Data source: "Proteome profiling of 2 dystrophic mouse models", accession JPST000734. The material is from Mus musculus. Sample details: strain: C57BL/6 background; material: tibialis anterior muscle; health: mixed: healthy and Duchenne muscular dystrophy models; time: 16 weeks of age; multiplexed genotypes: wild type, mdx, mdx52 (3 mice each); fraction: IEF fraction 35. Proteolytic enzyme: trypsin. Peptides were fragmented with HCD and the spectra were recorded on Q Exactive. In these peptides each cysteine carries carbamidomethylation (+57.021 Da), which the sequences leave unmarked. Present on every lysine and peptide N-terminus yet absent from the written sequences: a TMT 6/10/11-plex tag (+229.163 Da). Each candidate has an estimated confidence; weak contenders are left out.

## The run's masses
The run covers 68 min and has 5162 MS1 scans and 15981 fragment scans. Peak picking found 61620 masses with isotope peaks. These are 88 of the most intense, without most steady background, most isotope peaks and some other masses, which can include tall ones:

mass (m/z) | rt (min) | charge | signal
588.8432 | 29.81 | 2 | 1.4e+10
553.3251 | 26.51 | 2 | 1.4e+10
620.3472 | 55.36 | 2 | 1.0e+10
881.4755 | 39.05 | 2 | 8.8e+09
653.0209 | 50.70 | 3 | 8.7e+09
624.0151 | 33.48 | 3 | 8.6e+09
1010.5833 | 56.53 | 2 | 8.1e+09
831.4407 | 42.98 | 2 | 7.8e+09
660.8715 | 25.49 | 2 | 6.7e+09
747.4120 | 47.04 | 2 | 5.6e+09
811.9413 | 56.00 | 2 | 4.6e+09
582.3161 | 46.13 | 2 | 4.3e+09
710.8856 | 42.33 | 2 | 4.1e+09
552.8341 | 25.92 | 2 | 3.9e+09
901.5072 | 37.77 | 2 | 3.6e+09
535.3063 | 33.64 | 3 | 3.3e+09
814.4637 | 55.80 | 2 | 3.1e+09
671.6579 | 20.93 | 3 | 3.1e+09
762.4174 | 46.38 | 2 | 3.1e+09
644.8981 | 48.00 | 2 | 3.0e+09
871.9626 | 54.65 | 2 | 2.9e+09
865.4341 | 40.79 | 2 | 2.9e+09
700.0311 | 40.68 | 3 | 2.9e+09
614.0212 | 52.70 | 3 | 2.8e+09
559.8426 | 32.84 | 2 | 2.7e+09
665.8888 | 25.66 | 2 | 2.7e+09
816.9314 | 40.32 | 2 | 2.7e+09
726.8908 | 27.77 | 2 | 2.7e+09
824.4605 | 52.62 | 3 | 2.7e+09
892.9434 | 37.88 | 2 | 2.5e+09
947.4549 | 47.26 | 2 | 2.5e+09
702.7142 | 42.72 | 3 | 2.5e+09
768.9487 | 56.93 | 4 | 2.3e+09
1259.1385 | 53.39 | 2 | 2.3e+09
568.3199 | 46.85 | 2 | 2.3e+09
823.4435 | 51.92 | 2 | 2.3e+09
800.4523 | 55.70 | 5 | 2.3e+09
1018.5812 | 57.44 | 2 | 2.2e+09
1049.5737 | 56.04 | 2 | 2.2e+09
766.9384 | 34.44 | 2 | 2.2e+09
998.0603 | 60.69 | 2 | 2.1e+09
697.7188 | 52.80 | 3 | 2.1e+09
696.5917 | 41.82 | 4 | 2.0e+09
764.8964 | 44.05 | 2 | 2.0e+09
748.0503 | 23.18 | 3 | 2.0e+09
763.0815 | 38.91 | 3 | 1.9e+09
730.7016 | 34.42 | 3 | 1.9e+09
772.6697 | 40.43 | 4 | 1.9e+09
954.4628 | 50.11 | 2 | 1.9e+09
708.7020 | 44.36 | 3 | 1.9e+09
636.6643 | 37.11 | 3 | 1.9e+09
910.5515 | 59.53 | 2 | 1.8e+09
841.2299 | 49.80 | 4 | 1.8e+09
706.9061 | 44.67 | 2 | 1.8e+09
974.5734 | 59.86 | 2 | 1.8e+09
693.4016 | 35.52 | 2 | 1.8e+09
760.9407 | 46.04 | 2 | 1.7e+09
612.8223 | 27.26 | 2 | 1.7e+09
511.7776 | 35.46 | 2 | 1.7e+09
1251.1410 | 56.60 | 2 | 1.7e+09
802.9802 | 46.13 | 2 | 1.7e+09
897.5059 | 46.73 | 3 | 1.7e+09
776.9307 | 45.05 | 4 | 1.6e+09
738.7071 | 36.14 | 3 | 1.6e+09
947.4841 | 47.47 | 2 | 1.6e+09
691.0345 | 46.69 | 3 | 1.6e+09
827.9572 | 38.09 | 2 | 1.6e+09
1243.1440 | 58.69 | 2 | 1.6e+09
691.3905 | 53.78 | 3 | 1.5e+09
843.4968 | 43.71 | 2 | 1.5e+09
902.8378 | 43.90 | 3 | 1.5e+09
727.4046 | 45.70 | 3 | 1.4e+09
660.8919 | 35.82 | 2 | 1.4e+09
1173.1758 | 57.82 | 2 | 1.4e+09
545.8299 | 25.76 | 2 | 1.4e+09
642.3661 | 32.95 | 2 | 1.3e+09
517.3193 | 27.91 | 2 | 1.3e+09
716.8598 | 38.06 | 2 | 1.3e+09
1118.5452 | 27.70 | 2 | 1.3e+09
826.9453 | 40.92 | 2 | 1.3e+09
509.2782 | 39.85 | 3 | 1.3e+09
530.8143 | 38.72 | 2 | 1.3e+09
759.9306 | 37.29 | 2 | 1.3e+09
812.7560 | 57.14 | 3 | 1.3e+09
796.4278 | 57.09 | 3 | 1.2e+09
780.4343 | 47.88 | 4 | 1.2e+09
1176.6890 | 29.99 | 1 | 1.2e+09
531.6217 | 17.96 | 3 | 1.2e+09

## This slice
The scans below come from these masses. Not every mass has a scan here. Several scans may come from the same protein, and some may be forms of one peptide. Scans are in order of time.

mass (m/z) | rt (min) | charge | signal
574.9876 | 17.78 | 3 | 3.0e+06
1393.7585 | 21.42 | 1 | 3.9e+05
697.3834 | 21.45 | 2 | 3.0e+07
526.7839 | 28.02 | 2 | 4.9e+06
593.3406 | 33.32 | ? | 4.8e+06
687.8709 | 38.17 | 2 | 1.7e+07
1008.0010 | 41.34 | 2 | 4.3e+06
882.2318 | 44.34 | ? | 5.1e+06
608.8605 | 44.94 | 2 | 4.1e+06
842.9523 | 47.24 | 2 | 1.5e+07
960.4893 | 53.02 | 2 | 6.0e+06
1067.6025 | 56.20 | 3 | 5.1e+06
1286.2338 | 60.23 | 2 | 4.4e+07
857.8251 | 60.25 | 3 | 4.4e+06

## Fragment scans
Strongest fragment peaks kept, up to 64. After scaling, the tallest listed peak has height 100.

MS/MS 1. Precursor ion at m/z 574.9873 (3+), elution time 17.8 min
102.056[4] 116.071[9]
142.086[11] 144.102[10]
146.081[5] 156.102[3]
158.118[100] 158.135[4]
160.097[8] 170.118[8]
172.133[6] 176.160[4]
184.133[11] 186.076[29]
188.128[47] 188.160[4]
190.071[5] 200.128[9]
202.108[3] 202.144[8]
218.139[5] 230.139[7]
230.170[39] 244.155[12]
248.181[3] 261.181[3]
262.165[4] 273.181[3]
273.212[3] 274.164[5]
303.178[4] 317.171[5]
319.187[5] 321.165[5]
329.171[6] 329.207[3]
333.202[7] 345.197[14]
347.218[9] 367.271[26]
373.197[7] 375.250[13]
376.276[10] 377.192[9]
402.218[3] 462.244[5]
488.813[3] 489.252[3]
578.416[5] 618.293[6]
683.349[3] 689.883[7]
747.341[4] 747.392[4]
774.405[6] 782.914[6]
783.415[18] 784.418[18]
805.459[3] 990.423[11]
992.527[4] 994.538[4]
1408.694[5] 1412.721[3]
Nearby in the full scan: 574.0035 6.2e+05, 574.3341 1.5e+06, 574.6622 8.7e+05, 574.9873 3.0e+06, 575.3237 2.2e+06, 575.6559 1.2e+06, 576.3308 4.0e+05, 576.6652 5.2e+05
What each peak is: imm E 102.056 | whole tag 230.170 | b1 345.197 | y2++ 367.271 | y1 376.276 | b2 402.218 | y4++ 488.813 | b3 489.252 | b4 618.293 | y8++ 689.883 | b5 747.341 | b7 990.423
Assignment: N[+0.9840]GSEEQDKK [85%]

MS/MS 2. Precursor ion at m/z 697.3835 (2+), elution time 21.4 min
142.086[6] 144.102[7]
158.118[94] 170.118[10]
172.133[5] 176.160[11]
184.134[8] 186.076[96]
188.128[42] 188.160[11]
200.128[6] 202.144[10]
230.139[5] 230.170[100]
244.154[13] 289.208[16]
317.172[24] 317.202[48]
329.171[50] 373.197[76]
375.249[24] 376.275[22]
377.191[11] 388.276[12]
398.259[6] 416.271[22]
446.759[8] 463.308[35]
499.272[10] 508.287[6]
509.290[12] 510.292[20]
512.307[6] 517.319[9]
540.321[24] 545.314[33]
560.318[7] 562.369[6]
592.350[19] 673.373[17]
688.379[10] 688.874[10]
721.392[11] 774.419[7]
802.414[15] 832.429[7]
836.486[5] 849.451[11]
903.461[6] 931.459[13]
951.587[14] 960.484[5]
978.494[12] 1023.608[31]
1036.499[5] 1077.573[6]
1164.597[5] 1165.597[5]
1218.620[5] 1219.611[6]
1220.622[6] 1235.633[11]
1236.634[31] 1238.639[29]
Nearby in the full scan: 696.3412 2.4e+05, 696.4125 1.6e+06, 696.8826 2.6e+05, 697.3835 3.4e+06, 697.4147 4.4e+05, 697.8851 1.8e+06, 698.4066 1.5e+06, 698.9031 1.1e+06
What each peak is: whole tag 230.170 | a1 289.208 | b1 317.202 | y1 376.275 | a2 388.276 | b2-H2O 398.259 | b2 416.271 | y2 463.308 | a3 517.319 | b3 545.314 | y3 592.350 | b4 673.373 | precursor-H2O++ 688.379 | precursor-NH3++ 688.874 | y4 721.392 | a5 774.419 | b5 802.414 | y5-NH3 832.429 | y5 849.451 | a6 903.461 | b6 931.459 | y6-H2O 960.484 | y6 978.494 | y7 1077.573
Assignment: SVEQEESK [99%]

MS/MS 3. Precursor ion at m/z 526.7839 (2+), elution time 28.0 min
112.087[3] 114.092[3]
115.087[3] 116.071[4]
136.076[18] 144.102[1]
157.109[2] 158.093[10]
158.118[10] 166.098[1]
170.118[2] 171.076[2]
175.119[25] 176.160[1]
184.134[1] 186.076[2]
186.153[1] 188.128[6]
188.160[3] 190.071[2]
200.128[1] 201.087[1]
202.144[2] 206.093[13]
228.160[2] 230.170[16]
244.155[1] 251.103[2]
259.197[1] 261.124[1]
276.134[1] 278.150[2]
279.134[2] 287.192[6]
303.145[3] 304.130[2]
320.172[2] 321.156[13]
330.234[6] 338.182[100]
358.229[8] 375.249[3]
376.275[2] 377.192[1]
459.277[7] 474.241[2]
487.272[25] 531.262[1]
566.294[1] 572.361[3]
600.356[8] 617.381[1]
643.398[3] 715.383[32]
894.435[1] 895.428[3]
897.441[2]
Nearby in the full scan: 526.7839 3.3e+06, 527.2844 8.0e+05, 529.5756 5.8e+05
What each peak is: imm R-NH3 112.087 | imm Y 136.076 | y1-H2O 157.109 | y1-NH3 158.093 | y1 175.119 | int AE 201.087 | whole tag 230.170 | a1 259.197 | b1 287.192 | y2-H2O 320.172 | y2-NH3 321.156 | a2 330.234 | y2 338.182 | b2 358.229 | a3 459.277 | b3 487.272 | y4 566.294 | a4 572.361 | b4 600.356 | b5 715.383
Assignment: GAELDYR [99%]

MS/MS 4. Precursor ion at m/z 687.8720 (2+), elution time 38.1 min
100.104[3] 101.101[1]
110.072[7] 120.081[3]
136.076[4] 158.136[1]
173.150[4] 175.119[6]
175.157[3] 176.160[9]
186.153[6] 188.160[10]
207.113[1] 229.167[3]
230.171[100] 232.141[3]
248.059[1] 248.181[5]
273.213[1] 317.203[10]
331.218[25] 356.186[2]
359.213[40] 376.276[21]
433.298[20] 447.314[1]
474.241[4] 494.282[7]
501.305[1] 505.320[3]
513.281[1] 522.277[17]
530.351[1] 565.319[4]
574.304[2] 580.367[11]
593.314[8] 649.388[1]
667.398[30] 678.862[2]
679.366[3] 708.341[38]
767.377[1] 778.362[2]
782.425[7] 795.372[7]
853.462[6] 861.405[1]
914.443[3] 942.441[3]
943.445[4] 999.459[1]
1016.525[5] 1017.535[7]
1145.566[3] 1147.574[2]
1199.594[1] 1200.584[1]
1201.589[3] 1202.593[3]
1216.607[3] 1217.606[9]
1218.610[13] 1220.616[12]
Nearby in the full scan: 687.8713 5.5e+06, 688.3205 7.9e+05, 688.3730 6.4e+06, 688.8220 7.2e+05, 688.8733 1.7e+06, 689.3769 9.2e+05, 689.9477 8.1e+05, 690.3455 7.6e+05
What each peak is: imm F 120.081 | imm Y 136.076 | whole tag 230.171 | a1 331.218 | b1 359.213 | y1 376.276 | y2 433.298 | a2 494.282 | b2 522.277 | a3 565.319 | y3 580.367 | b3 593.314 | y4-H2O 649.388 | y4 667.398 | precursor-H2O++ 678.862 | precursor-H2O++ iso1 679.366 | b4 708.341 | a5 767.377 | y5 782.425 | b5 795.372 | y6 853.462 | a6 914.443 | b6 942.441 | b7 999.459 | y7 1016.525
Assignment: EYADSFGK [99%]

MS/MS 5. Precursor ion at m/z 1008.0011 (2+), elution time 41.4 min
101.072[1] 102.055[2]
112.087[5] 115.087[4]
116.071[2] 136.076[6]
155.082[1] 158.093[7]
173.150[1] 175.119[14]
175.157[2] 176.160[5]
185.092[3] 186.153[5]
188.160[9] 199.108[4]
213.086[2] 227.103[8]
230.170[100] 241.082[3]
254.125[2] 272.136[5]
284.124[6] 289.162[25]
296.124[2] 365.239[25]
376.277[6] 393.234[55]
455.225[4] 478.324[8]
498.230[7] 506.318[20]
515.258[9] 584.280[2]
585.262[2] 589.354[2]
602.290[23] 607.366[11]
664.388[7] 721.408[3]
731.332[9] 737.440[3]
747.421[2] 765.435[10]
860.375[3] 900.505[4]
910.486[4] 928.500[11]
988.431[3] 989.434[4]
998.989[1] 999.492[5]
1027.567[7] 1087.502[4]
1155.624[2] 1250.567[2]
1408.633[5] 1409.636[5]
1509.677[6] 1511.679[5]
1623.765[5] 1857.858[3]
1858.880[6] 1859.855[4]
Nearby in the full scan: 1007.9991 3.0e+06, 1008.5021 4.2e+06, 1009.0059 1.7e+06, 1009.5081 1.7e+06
What each peak is: imm Q 101.072 | imm E 102.055 | imm R-NH3 112.087 | imm Y 136.076 | y1-NH3 158.093 | y1 175.119 | int SP 185.092 | int PE-CO 199.108 | int PE 227.103 | whole tag 230.170 | y3-NH3 272.136 | int PEG 284.124 | y3 289.162 | a1 365.239 | b1 393.234 | a2 478.324 | y5-NH3 498.230 | b2 506.318 | y5 515.258 | y6-H2O 584.280 | y6-NH3 585.262 | b3-H2O 589.354 | y6 602.290 | b3 607.366 | b4 664.388 | y7 731.332 | a5 737.440 | b5-H2O 747.421 | b5 765.435 | y8 860.375 | a6 900.505 | b6-H2O 910.486 | b6 928.500 | y9 988.431 | precursor-H2O++ 998.989 | precursor-NH3++ 999.492 | b7 1027.567 | y10 1087.502 | b8 1155.624 | y11 1250.567 | y13 1408.633 | y13 iso1 1409.636 | y14 1509.677
Assignment: YLTGTYVQEESPEGGR [99%]

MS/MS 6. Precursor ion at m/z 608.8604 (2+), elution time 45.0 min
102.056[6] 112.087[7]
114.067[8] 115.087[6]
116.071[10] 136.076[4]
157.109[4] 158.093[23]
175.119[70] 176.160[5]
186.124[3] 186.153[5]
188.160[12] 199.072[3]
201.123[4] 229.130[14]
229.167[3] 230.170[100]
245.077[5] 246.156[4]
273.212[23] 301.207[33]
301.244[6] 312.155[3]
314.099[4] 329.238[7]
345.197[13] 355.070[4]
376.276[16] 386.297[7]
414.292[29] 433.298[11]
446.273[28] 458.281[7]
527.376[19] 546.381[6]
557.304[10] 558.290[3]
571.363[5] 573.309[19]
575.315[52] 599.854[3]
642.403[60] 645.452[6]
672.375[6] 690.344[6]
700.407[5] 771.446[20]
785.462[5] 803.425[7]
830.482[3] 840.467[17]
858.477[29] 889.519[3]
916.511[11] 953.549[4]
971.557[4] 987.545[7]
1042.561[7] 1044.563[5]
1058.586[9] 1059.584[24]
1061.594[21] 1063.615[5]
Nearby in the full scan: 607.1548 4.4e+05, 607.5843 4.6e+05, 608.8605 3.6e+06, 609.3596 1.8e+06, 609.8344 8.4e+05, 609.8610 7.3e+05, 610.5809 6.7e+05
What each peak is: imm E 102.056 | imm R-NH3 112.087 | y1-H2O 157.109 | y1-NH3 158.093 | y1 175.119 | int SL 201.123 | y2-NH3 229.130 | whole tag 230.170 | int DE 245.077 | y2 246.156 | a1 273.212 | b1 301.207 | a2 386.297 | b2 414.292 | y4 446.273 | b3 527.376 | y5-H2O 557.304 | y5-NH3 558.290 | y5 575.315 | precursor-H2O++ 599.854 | b4 642.403 | y6 690.344 | b5 771.446 | y7 803.425 | a6 830.482 | b6-H2O 840.467 | b6 858.477 | y8 916.511 | b7-H2O 953.549 | b7 971.557
Assignment: ALLDESLAR [99%]

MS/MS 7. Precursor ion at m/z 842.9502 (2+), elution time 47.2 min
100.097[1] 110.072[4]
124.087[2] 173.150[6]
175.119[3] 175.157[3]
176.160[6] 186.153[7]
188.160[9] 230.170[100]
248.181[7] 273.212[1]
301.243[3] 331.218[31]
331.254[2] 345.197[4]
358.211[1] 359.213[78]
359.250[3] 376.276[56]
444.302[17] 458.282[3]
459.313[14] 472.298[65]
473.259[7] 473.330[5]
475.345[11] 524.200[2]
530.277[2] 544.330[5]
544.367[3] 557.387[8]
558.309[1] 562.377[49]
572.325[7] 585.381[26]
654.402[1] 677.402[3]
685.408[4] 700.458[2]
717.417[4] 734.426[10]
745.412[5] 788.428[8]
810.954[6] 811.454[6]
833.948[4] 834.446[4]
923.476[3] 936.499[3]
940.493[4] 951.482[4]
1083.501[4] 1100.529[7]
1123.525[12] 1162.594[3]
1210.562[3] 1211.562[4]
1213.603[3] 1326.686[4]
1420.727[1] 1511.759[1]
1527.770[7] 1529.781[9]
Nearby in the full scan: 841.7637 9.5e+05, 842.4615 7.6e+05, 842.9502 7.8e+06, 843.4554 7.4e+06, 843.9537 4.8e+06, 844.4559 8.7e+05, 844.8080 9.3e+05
What each peak is: whole tag 230.170 | a1 331.218 | b1 359.213 | y1-NH3 359.250 | y1 376.276 | y2-CH4SO 459.313 | b2 473.259 | a3 544.330 | b3 572.325 | b4 685.408 | precursor-CH4SO++ 810.954 | b6-H2O 811.454 | precursor-H2O++ 833.948 | precursor-NH3++ 834.446 | y7-CH4SO 936.499 | b9 1162.594 | y10 1326.686
Assignment: ENVLGSAFDM[+15.9949]K [55%]

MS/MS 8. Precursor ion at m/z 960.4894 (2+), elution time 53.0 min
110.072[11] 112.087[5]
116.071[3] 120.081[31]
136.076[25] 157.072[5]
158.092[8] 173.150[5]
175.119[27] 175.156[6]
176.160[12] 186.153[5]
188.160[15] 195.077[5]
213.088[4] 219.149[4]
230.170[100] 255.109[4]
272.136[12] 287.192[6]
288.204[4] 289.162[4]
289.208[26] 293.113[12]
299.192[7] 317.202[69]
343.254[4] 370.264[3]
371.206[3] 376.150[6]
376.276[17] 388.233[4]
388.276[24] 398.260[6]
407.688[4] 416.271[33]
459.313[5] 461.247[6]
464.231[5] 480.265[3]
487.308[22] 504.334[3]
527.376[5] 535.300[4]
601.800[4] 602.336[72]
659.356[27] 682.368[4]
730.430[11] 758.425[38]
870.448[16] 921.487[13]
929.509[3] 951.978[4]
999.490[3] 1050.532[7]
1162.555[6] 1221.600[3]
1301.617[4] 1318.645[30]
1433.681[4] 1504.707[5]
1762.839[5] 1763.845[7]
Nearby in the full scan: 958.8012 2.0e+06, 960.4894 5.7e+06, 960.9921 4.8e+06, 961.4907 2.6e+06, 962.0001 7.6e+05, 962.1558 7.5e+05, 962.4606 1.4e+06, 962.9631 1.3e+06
What each peak is: imm R-NH3 112.087 | imm F 120.081 | imm Y 136.076 | y1-NH3 158.092 | y1 175.119 | whole tag 230.170 | y2-NH3 272.136 | y2 289.162 | a1 289.208 | int YE 293.113 | b1 317.202 | y3-NH3 371.206 | y3 388.233 | a2 388.276 | b2-H2O 398.260 | b2 416.271 | a3 459.313 | b3 487.308 | y4 535.300 | b4 602.336 | b5 659.356 | y5 682.368 | a6 730.430 | b6 758.425 | y7 870.448 | b7 921.487 | precursor-NH3++ 951.978 | y8 999.490 | b8 1050.532 | y9 1162.555 | y11-NH3 1301.617 | y11 1318.645 | y12 1433.681 | y13 1504.707
Assignment: SVADGVYETSFFVNR [99%]

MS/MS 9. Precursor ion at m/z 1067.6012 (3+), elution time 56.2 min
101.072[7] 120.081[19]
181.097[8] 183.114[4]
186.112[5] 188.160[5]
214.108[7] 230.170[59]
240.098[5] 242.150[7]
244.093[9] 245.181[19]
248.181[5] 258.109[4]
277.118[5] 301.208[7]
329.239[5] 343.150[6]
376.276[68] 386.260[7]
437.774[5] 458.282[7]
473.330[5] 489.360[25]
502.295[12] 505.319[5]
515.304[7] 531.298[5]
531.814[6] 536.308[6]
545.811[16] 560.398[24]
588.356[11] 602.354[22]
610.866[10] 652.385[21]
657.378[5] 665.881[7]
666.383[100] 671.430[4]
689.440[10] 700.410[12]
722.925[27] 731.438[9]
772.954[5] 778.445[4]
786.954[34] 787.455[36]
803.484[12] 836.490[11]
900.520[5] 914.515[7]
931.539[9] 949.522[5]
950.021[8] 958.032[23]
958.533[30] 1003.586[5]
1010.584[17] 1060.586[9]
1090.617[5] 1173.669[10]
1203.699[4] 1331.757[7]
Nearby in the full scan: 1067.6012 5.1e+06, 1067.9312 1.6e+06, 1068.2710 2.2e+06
What each peak is: imm Q 101.072 | whole tag 230.170 | int EQ-H2O 240.098 | int LQ 242.150 | int QD 244.093 | y2++ 245.181 | int EQ 258.109 | b1 301.208 | y1 376.276 | b4++ 437.774 | y2 489.360 | b5++ 502.295 | b6++ 545.811 | y3 560.398 | b7++ 602.354 | b8-H2O++ 657.378 | b8++ 666.383 | y4-H2O 671.430 | y4 689.440 | b9++ 722.925 | b10-NH3++ 778.445 | b10++ 786.954 | b10++ iso1 787.455 | y5 803.484 | b11++ 836.490 | b12++ 900.520 | y6-NH3 914.515 | y6 931.539 | b13-NH3++ 949.522 | b13-NH3++ iso1 950.021 | b13++ 958.032 | b13++ iso1 958.533 | b5 1003.586 | y7 1060.586 | b6 1090.617 | y8 1173.669 | b7 1203.699 | b8 1331.757
Assignment: ASKEESLQIQVQDILEQNEALK [99%]

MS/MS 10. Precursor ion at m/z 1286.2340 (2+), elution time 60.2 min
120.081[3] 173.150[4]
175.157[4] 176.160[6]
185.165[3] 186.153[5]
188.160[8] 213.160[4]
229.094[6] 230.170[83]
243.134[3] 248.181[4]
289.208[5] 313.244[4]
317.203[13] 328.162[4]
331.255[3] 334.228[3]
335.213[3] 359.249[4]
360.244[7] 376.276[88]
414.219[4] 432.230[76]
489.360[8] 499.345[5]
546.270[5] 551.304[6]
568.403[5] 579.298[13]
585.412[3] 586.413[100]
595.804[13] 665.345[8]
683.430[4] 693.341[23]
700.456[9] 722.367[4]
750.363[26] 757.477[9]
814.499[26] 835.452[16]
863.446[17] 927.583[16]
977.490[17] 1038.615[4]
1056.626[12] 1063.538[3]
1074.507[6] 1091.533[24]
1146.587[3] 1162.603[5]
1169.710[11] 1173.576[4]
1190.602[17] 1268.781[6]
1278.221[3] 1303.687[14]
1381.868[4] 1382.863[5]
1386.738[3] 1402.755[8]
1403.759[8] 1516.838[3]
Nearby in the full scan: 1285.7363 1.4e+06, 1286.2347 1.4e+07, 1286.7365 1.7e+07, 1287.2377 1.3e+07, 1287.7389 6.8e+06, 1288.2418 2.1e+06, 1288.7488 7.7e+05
What each peak is: imm F 120.081 | int VL-CO 185.165 | int VL 213.160 | int NN 229.094 | whole tag 230.170 | int IE 243.134 | a1 289.208 | b1 317.203 | int NNV 328.162 | y1-NH3 359.249 | y1 376.276 | b2-H2O 414.219 | b2 432.230 | y2 489.360 | a3 551.304 | y3-H2O 568.403 | b3 579.298 | y3 586.413 | a4 665.345 | y4-NH3 683.430 | b4 693.341 | y4 700.456 | a5 722.367 | b5 750.363 | y5 757.477 | y6 814.499 | a6 835.452 | b6 863.446 | y7 927.583 | b7 977.490 | y8-H2O 1038.615 | y8 1056.626 | a8 1063.538 | b8-NH3 1074.507 | b8 1091.533 | a9 1162.603 | y9 1169.710 | b9-NH3 1173.576 | b9 1190.602 | y10 1268.781 | b10 1303.687 | y11 1381.868 | y11 iso1 1382.863 | b11 1402.755 | b11 iso1 1403.759
Assignment: SDFNGLNNVLVIELGGNPLK [99%]

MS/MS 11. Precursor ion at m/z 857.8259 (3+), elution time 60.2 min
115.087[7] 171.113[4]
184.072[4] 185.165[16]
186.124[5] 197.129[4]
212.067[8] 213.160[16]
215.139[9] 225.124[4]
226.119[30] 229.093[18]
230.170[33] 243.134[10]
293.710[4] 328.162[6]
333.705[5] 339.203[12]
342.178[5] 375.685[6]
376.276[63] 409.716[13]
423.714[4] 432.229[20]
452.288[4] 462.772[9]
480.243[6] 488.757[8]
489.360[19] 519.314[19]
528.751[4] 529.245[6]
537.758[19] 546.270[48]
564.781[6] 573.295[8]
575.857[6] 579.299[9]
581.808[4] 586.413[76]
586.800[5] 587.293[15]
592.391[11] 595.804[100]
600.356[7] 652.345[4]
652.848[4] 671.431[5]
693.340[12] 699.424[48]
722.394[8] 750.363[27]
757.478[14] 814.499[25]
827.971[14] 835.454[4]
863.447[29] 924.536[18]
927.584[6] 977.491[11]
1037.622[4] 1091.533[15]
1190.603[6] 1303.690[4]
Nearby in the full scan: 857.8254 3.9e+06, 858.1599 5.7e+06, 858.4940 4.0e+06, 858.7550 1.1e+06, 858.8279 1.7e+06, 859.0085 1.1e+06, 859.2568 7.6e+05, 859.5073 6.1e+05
The same neutral mass as scan 10, in a different charge state and at about the same time. Recurring here: that scan's b9, b10, y1, y2, y3, y5, y6 and y7.
What each peak is: int GGN 229.093 | whole tag 230.170 | y3++ 293.710 | int NNV 328.162 | int LNN 342.178 | y1 376.276 | b2 432.229 | y2 489.360 | b3 579.299 | y3 586.413 | b4 693.340 | b5 750.363 | y5 757.478 | y6 814.499 | a6 835.454 | b6 863.447 | y7 927.584 | b7 977.491 | b8 1091.533 | b9 1190.603 | b10 1303.690
Assignment: SDFNGLNNVLVIELGGNPLK [99%]

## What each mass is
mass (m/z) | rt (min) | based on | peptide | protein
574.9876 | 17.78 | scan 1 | N[+0.9840]GSEEQDKK | Ktn1
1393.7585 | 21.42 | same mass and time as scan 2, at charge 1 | SVEQEESK | Ktn1
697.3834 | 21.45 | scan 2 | SVEQEESK | Ktn1
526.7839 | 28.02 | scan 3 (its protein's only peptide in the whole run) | GAELDYR | Tbce (rests on one peptide)
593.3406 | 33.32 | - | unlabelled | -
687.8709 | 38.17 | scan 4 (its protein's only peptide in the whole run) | EYADSFGK | Pcyt2 (rests on one peptide)
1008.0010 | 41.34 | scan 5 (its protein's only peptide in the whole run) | YLTGTYVQEESPEGGR | Agap1 (or a close relative) (rests on one peptide)
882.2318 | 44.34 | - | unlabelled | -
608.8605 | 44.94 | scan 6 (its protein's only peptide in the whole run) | ALLDESLAR | Ints12 (rests on one peptide)
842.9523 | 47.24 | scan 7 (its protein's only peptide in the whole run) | ENVLGSAFDM[+15.9949]K (uncertain) | Pla2g7, if the peptide is right (rests on one peptide)
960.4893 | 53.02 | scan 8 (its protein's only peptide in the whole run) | SVADGVYETSFFVNR | H2-Aa (rests on one peptide)
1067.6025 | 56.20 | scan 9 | ASKEESLQIQVQDILEQNEALK | Ktn1
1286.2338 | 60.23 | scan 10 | SDFNGLNNVLVIELGGNPLK | Dcn
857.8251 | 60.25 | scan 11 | SDFNGLNNVLVIELGGNPLK | Dcn

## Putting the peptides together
- Scans 1, 2 and 9: 3 peptides of Kinectin (Ktn1, Q61595). These scans cover residues 174-182, 564-585 and 1132-1139 of its 1327 residues.